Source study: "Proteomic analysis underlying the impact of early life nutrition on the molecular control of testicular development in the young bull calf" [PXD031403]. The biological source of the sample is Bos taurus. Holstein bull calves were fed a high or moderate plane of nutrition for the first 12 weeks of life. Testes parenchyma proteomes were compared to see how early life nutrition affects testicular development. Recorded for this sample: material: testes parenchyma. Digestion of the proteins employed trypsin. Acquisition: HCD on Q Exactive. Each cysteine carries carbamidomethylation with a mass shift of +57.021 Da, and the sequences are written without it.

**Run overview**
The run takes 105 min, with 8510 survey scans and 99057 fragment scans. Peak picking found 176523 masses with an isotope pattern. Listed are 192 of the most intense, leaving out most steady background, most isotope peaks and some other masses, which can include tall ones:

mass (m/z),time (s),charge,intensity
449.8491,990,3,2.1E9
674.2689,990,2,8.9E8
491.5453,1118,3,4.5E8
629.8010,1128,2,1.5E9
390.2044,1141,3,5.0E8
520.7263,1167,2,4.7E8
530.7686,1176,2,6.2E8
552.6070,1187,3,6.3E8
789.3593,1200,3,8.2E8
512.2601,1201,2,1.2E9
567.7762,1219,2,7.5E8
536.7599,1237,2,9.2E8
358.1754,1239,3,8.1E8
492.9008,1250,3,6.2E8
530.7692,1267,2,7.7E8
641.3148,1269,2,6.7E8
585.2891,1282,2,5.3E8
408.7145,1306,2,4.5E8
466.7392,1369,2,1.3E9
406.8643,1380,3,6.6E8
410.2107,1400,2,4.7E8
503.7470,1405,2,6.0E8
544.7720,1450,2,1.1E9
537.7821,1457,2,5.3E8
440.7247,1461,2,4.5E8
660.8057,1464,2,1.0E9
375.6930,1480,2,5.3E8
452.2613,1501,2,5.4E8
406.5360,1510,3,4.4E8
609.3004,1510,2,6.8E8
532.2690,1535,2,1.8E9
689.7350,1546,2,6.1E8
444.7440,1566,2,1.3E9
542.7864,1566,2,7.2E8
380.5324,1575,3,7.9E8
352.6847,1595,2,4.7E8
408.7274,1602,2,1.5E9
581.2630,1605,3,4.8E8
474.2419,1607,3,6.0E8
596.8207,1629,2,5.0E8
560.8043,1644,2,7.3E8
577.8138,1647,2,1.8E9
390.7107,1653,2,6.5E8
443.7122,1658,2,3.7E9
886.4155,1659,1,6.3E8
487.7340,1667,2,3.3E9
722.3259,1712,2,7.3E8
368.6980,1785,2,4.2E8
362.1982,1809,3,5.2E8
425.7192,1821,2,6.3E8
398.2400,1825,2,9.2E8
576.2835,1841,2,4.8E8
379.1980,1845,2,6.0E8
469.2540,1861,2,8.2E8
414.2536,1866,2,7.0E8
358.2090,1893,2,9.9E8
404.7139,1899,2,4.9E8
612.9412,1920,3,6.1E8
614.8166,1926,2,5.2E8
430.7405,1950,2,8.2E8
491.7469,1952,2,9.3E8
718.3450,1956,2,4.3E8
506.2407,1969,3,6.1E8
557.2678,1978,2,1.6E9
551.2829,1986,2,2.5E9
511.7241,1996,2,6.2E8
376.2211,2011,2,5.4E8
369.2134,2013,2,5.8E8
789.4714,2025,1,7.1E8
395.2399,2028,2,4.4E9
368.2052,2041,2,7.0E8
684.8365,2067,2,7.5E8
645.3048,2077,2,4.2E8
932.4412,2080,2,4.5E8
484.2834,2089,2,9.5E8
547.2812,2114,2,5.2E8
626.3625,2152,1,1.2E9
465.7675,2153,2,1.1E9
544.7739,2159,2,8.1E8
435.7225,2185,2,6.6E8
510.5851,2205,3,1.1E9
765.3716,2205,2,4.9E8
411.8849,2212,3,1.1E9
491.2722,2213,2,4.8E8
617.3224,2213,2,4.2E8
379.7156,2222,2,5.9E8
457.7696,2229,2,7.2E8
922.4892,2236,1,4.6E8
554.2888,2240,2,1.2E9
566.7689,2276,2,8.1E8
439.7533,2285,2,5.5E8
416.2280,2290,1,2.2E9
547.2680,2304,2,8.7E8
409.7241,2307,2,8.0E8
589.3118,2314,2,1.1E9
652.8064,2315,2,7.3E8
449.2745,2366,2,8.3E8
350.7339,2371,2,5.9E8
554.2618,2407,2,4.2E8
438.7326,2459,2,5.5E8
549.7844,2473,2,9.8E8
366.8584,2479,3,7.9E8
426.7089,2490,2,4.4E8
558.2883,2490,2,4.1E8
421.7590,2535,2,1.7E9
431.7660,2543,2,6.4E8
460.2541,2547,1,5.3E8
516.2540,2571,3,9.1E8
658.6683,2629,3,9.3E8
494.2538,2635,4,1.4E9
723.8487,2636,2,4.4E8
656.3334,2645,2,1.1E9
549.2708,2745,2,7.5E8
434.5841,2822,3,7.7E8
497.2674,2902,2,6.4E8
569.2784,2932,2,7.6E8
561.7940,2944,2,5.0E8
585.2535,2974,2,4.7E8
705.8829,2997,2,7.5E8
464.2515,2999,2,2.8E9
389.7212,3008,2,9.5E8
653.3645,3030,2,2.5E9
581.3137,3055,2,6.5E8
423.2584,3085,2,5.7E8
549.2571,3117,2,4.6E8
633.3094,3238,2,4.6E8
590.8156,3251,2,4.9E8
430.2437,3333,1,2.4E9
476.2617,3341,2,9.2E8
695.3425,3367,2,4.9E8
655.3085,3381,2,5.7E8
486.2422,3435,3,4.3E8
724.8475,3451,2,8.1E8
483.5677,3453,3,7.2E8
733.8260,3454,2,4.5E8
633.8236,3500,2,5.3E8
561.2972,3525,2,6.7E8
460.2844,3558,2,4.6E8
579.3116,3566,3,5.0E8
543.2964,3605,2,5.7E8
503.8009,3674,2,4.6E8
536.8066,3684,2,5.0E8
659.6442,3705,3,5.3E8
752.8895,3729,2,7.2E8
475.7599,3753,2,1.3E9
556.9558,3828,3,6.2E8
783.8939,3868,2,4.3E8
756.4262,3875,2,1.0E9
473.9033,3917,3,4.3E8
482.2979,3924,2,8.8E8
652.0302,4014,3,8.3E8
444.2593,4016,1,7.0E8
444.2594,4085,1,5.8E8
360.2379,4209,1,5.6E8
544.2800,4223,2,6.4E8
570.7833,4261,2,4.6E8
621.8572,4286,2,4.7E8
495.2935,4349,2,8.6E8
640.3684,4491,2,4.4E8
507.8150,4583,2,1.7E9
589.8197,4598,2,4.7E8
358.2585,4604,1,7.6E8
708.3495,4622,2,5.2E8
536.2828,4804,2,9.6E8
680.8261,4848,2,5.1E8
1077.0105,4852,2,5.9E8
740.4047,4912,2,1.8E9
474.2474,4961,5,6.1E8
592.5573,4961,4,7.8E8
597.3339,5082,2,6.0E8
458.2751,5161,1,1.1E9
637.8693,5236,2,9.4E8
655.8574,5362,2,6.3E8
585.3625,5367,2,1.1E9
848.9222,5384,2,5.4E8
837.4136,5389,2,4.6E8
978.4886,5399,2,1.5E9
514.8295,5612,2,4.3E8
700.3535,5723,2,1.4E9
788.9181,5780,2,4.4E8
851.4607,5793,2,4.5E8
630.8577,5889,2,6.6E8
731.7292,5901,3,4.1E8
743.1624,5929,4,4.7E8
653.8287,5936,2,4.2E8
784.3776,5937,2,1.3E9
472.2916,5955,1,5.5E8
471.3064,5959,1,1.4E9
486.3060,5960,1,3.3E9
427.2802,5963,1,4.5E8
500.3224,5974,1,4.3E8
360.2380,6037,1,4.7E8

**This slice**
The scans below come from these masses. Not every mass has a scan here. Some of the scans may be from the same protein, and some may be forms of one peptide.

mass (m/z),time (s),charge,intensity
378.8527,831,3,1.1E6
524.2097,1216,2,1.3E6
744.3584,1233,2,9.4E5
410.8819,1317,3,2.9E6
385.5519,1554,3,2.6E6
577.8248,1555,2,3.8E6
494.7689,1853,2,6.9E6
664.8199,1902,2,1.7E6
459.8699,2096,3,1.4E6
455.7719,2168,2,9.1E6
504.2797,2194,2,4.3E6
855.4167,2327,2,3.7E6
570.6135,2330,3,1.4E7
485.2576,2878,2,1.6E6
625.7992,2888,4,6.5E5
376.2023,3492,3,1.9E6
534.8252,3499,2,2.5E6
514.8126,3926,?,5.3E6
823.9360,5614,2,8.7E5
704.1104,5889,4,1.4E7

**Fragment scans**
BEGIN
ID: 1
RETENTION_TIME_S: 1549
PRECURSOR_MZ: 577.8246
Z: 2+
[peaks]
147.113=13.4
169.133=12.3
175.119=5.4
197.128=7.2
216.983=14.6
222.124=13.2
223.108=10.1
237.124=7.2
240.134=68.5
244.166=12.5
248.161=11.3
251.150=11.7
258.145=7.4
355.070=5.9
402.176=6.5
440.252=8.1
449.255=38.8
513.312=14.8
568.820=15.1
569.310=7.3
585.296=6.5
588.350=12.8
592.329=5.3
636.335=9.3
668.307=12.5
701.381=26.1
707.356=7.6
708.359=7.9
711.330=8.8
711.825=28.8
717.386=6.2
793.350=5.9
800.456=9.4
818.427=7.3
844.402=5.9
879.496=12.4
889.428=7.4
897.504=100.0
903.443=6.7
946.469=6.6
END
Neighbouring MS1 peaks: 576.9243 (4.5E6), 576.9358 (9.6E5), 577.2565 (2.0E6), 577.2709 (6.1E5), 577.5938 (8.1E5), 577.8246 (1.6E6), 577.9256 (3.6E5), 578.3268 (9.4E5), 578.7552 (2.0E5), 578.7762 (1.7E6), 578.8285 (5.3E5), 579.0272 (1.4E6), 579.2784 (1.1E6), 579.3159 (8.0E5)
Fragment ions:
m/z 147.113: y1
m/z 244.166: y2
m/z 701.381: y7
m/z 800.456: y8
m/z 897.504: y9
m/z 449.255: y9(2+)
m/z 258.145: b2
m/z 879.496: y9-18
m/z 440.252: y9-18(2+)
m/z 240.134: b2-18
m/z 568.820: prec-18(2+)
m/z 569.310: prec-17(2+)
m/z 169.133: internal PV-28
m/z 197.128: internal PV
ID: EKPVGELGTPK
Certainty: firm
From: Treacle ribosome biogenesis factor 1 (TCOF1, E1BHU1)

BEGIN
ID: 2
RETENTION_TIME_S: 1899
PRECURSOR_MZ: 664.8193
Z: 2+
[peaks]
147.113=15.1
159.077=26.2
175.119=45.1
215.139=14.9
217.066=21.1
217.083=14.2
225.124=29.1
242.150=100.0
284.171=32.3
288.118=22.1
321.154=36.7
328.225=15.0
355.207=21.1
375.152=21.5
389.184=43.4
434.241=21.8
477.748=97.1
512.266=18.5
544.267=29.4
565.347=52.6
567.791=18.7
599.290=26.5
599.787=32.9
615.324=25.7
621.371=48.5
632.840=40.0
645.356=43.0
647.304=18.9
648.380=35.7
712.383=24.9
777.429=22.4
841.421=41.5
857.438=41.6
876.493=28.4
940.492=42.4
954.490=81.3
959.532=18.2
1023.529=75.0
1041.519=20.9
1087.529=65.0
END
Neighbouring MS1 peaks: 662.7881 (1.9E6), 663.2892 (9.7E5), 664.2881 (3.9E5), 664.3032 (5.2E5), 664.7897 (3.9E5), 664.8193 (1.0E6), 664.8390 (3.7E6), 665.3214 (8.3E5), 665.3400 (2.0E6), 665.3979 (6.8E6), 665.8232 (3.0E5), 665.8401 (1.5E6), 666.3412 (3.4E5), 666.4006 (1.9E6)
Fragment ions:
m/z 147.113: y1
m/z 645.356: y6
m/z 857.438: y8
m/z 954.490: y9
m/z 477.748: y9(2+)
m/z 1041.519: y10
m/z 159.077: b2
m/z 288.118: b3
m/z 375.152: b4
ID: TGESPPDPINSSK
Certainty: firm
From: DNA polymerase iota (POLI, Q4VE16)

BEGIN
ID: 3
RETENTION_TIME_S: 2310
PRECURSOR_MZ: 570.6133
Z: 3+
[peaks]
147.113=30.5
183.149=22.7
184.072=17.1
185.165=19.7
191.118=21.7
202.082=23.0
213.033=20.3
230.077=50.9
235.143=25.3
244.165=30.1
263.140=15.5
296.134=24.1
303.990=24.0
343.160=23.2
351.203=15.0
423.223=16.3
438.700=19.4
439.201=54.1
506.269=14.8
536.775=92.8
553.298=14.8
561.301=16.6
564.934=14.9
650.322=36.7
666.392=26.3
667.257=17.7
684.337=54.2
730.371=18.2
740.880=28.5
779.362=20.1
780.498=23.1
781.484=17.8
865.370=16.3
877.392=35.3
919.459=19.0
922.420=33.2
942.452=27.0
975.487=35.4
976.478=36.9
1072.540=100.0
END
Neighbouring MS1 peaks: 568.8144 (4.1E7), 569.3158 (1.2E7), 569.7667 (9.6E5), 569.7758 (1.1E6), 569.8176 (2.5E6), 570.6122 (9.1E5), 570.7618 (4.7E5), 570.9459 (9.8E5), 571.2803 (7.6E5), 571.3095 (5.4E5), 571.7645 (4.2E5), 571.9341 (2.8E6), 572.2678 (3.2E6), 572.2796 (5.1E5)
Fragment ions:
m/z 506.269: y4
m/z 650.322: y6
m/z 779.362: y7
m/z 975.487: y9
m/z 1072.540: y10
m/z 536.775: y10(2+)
m/z 684.337: y13(2+)
m/z 740.880: y14(2+)
m/z 230.077: b2
m/z 343.160: b3
m/z 202.082: a2
m/z 564.934: prec-17(3+)
m/z 296.134: internal ASH
m/z 423.223: internal PPVE
ID: NDIASHPPVEGSYAPR
Certainty: good
From: Staphylococcal nuclease domain-containing protein 1 (SND1, Q863B3)

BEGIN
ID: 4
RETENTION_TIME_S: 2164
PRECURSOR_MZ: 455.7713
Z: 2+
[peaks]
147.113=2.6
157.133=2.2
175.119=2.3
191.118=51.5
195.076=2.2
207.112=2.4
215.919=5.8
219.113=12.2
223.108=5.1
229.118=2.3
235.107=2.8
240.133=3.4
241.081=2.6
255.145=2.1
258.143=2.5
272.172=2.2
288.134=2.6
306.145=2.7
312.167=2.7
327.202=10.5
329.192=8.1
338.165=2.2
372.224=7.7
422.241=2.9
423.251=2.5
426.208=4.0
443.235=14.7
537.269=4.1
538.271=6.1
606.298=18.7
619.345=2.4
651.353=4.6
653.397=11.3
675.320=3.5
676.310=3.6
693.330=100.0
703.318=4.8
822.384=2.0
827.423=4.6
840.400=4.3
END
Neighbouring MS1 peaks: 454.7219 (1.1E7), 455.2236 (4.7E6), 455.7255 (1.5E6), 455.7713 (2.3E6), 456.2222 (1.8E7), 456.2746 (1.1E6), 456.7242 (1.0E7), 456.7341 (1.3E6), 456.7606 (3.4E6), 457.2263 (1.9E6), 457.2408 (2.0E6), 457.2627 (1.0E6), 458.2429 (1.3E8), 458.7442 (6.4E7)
Fragment ions:
m/z 147.113: y1
m/z 372.224: y3
m/z 653.397: y6
m/z 327.202: y6(2+)
m/z 258.143: b3
m/z 240.133: b3-18
ID: GTVPALPQK
Certainty: good
From: Treacle ribosome biogenesis factor 1 (TCOF1, E1BHU1)
Likely also present: AFSYNGPR/2 at m/z 456.22, with y1 175.119, b2 219.113, y2 272.172, b3 306.145, y3 329.192, y4 443.235, y5 606.298, y6 693.330, y7 840.400

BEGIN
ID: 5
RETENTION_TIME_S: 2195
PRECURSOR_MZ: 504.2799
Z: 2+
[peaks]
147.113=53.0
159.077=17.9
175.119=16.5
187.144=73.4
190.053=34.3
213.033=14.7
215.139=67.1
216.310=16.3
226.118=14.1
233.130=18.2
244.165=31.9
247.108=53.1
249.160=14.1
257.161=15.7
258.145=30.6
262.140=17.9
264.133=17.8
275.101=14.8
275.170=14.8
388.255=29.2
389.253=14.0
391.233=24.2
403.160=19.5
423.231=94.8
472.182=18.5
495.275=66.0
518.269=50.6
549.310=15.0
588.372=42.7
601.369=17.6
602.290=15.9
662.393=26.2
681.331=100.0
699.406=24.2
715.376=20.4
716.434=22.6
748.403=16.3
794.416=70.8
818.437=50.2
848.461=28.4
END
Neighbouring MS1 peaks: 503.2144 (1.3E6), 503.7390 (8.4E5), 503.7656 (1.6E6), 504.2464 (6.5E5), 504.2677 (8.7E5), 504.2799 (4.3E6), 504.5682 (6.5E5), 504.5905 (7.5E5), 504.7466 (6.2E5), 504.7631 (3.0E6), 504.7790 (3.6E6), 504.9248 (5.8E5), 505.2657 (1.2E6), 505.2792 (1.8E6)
Fragment ions:
m/z 147.113: y1
m/z 275.170: y2
m/z 388.255: y3
m/z 588.372: y5
m/z 716.434: y6
m/z 257.161: y2-18
m/z 258.145: y2-17
m/z 699.406: y6-17
m/z 275.101: b2-17
m/z 403.160: b3-17
m/z 602.290: b5-18
m/z 715.376: b6-18
m/z 264.133: a2
m/z 495.275: prec-18(2+)
ID: QYQSILQK
Certainty: firm
From: Integrin subunit alpha 4 (ITGA4, F1MEF6)

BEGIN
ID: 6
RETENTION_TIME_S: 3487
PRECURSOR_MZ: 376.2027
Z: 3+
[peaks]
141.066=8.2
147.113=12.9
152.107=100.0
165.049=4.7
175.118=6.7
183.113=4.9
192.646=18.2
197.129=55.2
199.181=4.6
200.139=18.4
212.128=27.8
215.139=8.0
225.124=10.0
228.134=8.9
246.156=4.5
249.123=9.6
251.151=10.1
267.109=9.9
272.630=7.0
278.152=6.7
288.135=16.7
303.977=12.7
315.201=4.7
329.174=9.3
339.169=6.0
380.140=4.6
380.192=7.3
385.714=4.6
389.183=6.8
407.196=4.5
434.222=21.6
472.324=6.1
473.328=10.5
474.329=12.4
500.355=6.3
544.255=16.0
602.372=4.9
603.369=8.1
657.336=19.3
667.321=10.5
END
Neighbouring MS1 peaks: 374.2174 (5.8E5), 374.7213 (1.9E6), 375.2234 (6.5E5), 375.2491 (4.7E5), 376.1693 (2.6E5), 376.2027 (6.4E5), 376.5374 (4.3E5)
Fragment ions:
m/z 147.113: y1
m/z 278.152: y2
m/z 407.196: y3
m/z 544.255: y4
m/z 272.630: y4(2+)
m/z 657.336: y5
m/z 329.174: y5(2+)
m/z 385.714: y6(2+)
m/z 389.183: y3-18
m/z 434.222: y7-17(2+)
m/z 225.124: b2-18
m/z 339.169: b3-18
m/z 215.139: a2
m/z 380.192: internal LHE
ID: ELNILHEMK
Certainty: firm
From: Integrin subunit alpha 4 (ITGA4, F1MEF6)

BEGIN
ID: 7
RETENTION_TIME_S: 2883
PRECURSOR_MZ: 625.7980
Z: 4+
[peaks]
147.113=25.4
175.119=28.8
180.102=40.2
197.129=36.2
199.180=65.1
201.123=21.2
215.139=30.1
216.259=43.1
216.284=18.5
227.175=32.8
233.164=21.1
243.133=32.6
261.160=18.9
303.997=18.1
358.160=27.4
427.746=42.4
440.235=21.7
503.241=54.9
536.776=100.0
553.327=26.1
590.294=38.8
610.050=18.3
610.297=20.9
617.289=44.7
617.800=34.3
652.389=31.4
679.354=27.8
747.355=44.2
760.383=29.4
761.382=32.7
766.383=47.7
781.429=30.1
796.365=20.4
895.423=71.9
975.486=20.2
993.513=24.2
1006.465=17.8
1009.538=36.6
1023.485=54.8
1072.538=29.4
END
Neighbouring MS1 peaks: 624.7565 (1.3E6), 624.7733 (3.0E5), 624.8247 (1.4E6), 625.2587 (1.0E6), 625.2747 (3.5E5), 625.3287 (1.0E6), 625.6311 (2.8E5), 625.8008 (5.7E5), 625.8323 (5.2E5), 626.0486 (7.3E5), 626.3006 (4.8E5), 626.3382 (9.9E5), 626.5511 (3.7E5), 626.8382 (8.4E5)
Fragment ions:
m/z 175.119: y1
m/z 975.486: y9
m/z 1072.538: y10
m/z 536.776: y10(2+)
m/z 796.365: y21(3+)
ID: LMENM[Oxidation]RNDIASHPPVEGSYAPR
Certainty: speculative
Alternative assignments: LM[Oxidation]ENMRNDIASHPPVEGSYAPR, speculative
The doubt is over which residue is modified.
From: Staphylococcal nuclease domain-containing protein 1 (SND1, Q863B3), if the peptide is right

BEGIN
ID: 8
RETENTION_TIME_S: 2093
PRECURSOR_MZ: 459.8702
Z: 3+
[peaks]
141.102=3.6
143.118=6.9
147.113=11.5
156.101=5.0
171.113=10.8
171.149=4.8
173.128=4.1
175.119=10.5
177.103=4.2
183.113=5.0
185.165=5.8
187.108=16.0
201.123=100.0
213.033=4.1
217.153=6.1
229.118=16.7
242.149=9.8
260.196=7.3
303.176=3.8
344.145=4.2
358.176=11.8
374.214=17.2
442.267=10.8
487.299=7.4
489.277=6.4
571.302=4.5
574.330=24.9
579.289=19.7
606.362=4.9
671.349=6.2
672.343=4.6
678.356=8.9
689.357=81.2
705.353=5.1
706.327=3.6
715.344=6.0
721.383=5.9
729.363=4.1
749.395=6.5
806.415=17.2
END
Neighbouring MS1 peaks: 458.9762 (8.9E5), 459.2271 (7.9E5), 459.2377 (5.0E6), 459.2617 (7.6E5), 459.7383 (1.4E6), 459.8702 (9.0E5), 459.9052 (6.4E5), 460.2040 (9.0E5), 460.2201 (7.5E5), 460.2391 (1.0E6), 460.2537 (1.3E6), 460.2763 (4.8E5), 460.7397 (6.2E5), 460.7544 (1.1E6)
Fragment ions:
m/z 147.113: y1
m/z 201.123: y2-17
m/z 187.108: a2
ID: DVLCM[Oxidation]GHAEMAK
Certainty: speculative
Alternative assignments: DVLCMGHAEM[Oxidation]AK, speculative
The doubt is over which residue is modified.
From: 6-phosphogluconate dehydrogenase, decarboxylating (PGD, A0A3S5ZPM3), if the peptide is right
Likely also present: DIDSLAQR/2 at m/z 459.24, with y1 175.119, b2 229.118, y2 303.176, b3 344.145, y3 374.214, y4 487.299, y5 574.330, y6 689.357

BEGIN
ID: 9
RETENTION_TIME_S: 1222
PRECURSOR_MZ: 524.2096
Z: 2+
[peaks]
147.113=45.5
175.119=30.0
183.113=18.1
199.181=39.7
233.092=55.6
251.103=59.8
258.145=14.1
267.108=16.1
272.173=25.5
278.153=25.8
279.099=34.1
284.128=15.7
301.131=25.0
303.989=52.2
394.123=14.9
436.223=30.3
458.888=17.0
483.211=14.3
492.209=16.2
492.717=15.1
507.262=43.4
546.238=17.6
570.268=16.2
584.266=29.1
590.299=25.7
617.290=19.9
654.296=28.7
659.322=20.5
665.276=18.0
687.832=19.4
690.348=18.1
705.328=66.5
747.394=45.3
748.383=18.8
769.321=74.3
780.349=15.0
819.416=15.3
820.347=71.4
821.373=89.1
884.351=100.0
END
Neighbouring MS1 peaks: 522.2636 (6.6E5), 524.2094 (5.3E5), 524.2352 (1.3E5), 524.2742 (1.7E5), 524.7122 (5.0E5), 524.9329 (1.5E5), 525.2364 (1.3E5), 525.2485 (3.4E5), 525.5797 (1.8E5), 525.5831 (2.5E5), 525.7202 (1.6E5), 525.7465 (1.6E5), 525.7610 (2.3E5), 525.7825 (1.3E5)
Fragment ions:
m/z 147.113: y1
m/z 278.153: y2
m/z 436.223: y4
m/z 507.262: y5
m/z 654.296: y6
m/z 769.321: y7
m/z 884.351: y8
m/z 279.099: b2
m/z 394.123: b3
m/z 590.299: y6-64
m/z 705.328: y7-64
m/z 820.347: y8-64
m/z 251.103: a2
m/z 492.209: prec-64(2+)
ID: YDDM[Oxidation]ASAMK
Certainty: firm
From: 14-3-3 protein eta (YWHAH, P68509)

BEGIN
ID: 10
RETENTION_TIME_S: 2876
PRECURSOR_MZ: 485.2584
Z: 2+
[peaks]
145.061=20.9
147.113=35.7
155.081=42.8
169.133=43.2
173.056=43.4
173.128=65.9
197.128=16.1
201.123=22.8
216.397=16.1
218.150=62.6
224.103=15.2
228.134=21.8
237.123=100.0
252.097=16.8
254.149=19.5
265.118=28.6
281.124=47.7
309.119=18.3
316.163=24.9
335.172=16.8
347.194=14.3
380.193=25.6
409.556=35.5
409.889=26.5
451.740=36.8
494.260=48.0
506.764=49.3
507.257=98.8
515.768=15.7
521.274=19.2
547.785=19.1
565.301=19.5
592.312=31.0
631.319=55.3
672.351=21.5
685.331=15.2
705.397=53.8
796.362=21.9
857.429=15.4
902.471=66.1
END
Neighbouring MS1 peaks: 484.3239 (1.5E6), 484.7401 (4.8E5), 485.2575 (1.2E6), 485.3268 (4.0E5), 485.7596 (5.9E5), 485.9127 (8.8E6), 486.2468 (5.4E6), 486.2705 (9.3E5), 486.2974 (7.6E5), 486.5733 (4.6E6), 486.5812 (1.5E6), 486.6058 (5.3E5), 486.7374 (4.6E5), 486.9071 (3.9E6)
Fragment ions:
m/z 147.113: y1
m/z 521.274: y5
m/z 592.312: y6
m/z 705.397: y7
m/z 265.118: b2
m/z 237.123: a2
ID: TYLAVGSMK
Certainty: firm
From: Integrin subunit alpha 4 (ITGA4, F1MEF6)
Likely also present: GDGPVQGTIHFEAK/3 at m/z 485.91, with b2 173.056, y2 218.150, y3 347.194, y4 494.260, y5 631.319, y8 902.471

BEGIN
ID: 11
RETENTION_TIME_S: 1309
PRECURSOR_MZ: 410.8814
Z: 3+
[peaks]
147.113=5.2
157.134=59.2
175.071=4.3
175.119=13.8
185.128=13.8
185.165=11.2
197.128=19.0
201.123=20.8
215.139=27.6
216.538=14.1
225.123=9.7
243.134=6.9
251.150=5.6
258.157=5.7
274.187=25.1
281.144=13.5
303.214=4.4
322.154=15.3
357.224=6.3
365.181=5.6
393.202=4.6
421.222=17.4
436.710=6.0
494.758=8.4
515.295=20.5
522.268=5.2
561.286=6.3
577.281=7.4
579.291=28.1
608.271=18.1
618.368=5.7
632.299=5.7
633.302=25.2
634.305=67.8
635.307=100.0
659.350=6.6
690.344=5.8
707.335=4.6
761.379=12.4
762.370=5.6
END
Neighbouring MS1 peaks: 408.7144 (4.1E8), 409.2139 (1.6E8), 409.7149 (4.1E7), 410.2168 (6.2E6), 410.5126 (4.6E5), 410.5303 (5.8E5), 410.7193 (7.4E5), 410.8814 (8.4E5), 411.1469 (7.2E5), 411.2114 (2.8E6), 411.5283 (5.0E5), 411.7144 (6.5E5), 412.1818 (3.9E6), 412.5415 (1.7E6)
Fragment ions:
m/z 147.113: y1
m/z 303.214: y2
m/z 690.344: y5
m/z 761.379: y6
m/z 494.758: y8(2+)
m/z 243.134: b2
m/z 436.710: y7-17(2+)
m/z 225.123: b2-18
m/z 215.139: a2
ID: LEVQAEEERK
Certainty: good
From: Pinin (PNN, Q3SYT5)

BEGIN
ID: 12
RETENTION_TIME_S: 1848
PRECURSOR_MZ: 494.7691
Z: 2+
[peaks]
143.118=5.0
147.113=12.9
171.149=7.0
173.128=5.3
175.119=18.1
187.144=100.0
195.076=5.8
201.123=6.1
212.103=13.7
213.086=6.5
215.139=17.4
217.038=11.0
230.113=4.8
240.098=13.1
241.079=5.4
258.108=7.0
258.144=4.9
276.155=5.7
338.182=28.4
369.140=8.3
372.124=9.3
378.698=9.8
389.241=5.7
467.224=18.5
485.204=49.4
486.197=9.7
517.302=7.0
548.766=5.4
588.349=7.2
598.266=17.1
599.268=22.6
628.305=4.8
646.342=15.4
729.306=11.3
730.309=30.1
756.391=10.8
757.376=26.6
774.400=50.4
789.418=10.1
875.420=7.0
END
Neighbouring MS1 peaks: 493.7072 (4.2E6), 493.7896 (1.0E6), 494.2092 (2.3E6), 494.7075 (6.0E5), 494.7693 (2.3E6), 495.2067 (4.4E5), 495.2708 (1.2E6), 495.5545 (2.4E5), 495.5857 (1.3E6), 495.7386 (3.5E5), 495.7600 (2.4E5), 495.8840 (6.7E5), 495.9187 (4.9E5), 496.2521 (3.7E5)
Fragment ions:
m/z 147.113: y1
m/z 276.155: y2
m/z 389.241: y3
m/z 517.302: y4
m/z 646.342: y5
m/z 774.400: y6
m/z 215.139: b2
m/z 258.144: y2-18
m/z 756.391: y6-18
m/z 757.376: y6-17
m/z 378.698: y6-18(2+)
m/z 187.144: a2
m/z 230.113: internal QE-28
m/z 240.098: internal QE-18
m/z 258.108: internal QE
ID: TLQEQLEK
Certainty: firm
From: Pinin (PNN, Q3SYT5)

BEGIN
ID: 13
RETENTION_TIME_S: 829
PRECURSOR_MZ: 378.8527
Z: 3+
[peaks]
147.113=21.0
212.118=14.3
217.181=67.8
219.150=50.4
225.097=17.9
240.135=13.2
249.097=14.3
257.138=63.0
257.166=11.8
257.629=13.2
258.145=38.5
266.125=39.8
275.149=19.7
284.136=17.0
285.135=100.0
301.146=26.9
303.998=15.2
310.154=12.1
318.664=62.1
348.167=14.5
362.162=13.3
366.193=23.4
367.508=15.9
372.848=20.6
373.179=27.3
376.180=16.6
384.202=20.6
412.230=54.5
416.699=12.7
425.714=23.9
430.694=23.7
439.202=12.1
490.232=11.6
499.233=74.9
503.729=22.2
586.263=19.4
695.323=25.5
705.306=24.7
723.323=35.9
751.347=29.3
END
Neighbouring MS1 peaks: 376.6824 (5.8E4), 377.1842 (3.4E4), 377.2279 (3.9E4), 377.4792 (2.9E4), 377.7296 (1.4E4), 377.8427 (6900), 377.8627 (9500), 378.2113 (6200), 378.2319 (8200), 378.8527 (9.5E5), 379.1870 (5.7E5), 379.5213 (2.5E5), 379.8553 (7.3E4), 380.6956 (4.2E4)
Fragment ions:
m/z 147.113: y1
m/z 412.230: y3
m/z 275.149: y4(2+)
m/z 318.664: y5(2+)
m/z 751.347: y6
m/z 376.180: y6(2+)
m/z 425.714: y7(2+)
m/z 285.135: b2
m/z 384.202: b3
m/z 499.233: b4
m/z 586.263: b5
m/z 723.323: b6
m/z 362.162: b6(2+)
m/z 430.694: b7(2+)
m/z 258.145: y2-17
m/z 310.154: y5-17(2+)
m/z 366.193: b3-18
m/z 705.306: b6-18
m/z 257.138: a2
m/z 695.323: a6
m/z 372.848: prec-18(3+)
m/z 373.179: prec-17(3+)
m/z 225.097: internal SH
m/z 266.125: internal HQ
ID: HFVDSHHQK
Certainty: firm
From: Staphylococcal nuclease domain-containing protein 1 (SND1, Q863B3)

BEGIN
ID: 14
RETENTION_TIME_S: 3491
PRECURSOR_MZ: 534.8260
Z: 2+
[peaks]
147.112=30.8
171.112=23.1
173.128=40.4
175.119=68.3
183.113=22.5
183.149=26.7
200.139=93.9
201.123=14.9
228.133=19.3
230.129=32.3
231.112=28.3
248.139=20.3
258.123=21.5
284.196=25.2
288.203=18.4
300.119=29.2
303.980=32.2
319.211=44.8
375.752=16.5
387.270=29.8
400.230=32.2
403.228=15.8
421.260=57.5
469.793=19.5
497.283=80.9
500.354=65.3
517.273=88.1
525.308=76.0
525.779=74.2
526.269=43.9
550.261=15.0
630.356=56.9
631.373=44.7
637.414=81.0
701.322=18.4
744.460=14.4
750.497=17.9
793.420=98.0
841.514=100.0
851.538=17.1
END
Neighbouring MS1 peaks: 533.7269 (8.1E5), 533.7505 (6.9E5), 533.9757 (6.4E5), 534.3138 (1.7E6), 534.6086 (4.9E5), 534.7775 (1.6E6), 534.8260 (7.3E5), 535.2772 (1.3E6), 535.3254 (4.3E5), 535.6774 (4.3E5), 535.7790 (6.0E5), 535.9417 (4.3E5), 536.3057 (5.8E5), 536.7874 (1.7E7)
Fragment ions:
m/z 147.112: y1
m/z 631.373: y6
m/z 744.460: y7
m/z 841.514: y8
m/z 421.260: y8(2+)
m/z 228.133: b2
m/z 200.139: a2
ID: NLPLTQAALK
Certainty: good
From: Treacle ribosome biogenesis factor 1 (TCOF1, E1BHU1)
Likely also present: QFYINVER/2 at m/z 534.78, with y1 175.119, y3 403.228, y4 517.273, y5 630.356, y6 793.420

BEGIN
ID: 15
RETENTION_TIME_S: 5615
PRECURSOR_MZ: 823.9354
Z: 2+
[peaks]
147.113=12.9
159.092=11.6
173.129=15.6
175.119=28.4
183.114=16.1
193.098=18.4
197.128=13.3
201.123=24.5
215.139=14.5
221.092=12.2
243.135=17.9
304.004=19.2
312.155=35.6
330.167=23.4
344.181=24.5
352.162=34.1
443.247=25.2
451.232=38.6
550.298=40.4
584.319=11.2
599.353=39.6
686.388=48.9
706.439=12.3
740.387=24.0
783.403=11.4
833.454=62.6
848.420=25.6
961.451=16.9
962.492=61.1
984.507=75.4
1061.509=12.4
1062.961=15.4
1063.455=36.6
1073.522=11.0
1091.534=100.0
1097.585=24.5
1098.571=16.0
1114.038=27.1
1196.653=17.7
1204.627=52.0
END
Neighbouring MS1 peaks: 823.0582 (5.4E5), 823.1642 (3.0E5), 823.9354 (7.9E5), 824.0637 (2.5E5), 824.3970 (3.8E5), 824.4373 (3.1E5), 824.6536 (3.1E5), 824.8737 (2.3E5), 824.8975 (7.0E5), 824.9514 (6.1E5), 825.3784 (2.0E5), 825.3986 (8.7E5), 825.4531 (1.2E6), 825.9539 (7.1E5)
Fragment ions:
m/z 175.119: y1
m/z 599.353: y5
m/z 686.388: y6
m/z 833.454: y7
m/z 962.492: y8
m/z 1091.534: y9
m/z 1204.627: y10
m/z 201.123: b2
m/z 330.167: b3
m/z 443.247: b4
m/z 1073.522: y9-18
m/z 183.114: b2-18
m/z 312.155: b3-18
m/z 173.129: a2
m/z 197.128: internal PV
m/z 215.139: internal EL-28
m/z 243.135: internal EL
m/z 344.181: internal TEL
ID: VTELLEEFSPVVER
Certainty: firm
From: DNA polymerase iota (POLI, Q4VE16)

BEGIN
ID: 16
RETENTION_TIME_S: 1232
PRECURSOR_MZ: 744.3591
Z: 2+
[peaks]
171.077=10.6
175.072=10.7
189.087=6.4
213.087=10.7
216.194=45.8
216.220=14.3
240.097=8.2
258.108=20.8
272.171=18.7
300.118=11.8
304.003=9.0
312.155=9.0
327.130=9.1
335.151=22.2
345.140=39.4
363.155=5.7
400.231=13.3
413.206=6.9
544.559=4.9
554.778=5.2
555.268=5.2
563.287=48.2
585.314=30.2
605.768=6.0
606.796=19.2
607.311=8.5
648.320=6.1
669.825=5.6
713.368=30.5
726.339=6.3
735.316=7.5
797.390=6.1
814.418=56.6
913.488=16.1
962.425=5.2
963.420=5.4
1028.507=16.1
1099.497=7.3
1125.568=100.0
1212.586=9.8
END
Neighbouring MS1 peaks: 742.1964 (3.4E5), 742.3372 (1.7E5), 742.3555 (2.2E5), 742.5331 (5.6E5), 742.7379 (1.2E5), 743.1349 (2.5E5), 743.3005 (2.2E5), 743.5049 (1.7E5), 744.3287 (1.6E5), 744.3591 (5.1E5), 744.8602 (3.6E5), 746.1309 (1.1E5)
Fragment ions:
m/z 272.171: y2
m/z 400.231: y3
m/z 585.314: y5
m/z 713.368: y6
m/z 814.418: y7
m/z 913.488: y8
m/z 1028.507: y9
m/z 1125.568: y10
m/z 563.287: y10(2+)
m/z 1212.586: y11
m/z 606.796: y11(2+)
m/z 175.072: b2
m/z 363.155: b4
m/z 797.390: y7-17
m/z 554.778: y10-17(2+)
m/z 648.320: y12-18(2+)
m/z 258.108: b3-18
m/z 345.140: b4-18
m/z 171.077: internal ST-18
m/z 189.087: internal ST
m/z 213.087: internal PD
m/z 300.118: internal SPD
m/z 312.155: internal PDV
m/z 413.206: internal PDVT
ID: SSTSPDVTQGQQPR
Certainty: firm
From: Ubiquitin-conjugating enzyme E2 J1 (UBE2J1, F1MBQ2)

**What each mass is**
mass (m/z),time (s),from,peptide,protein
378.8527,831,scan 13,HFVDSHHQK,SND1
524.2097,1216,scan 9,YDDM[Oxidation]ASAMK,YWHAH
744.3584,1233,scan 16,SSTSPDVTQGQQPR,UBE2J1
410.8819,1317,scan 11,LEVQAEEERK,PNN
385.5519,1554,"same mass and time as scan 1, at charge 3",EKPVGELGTPK,TCOF1
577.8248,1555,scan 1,EKPVGELGTPK,TCOF1
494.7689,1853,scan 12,TLQEQLEK,PNN
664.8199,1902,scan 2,TGESPPDPINSSK,POLI
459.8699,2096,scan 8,DVLCM[Oxidation]GHAEMAK (only a guess),"PGD, if the peptide is right"
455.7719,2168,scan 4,GTVPALPQK,TCOF1
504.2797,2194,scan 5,QYQSILQK,ITGA4
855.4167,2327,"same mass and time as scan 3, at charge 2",NDIASHPPVEGSYAPR,SND1
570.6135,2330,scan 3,NDIASHPPVEGSYAPR,SND1
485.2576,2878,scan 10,TYLAVGSMK,ITGA4
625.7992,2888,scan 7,LMENM[Oxidation]RNDIASHPPVEGSYAPR (only a guess),"SND1, if the peptide is right"
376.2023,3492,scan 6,ELNILHEMK,ITGA4
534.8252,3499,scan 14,NLPLTQAALK,TCOF1
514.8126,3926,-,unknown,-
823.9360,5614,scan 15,VTELLEEFSPVVER,POLI
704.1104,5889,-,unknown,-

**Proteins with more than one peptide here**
- Scans 1, 4 and 14: 3 peptides of Treacle ribosome biogenesis factor 1 (TCOF1, E1BHU1). These scans cover residues 459-467, 1040-1049 and 1387-1397 of its 1458 residues.
- Scans 2 and 15: 2 peptides of DNA polymerase iota (POLI, Q4VE16). These scans cover residues 144-157 and 509-521 of its 747 residues.
- Scans 3 and 13: 2 peptides of Staphylococcal nuclease domain-containing protein 1 (SND1, Q863B3). These scans cover residues 185-193 and 716-731 of its 910 residues. Scan 7 may belong here too.
- Scans 5, 6 and 10: 3 peptides of Integrin subunit alpha 4 (ITGA4, F1MEF6). These scans cover residues 290-298, 647-655 and 1008-1015 of its 1033 residues.
- Scans 11 and 12: 2 peptides of Pinin (PNN, Q3SYT5). These scans cover residues 7-14 and 177-186 of its 721 residues.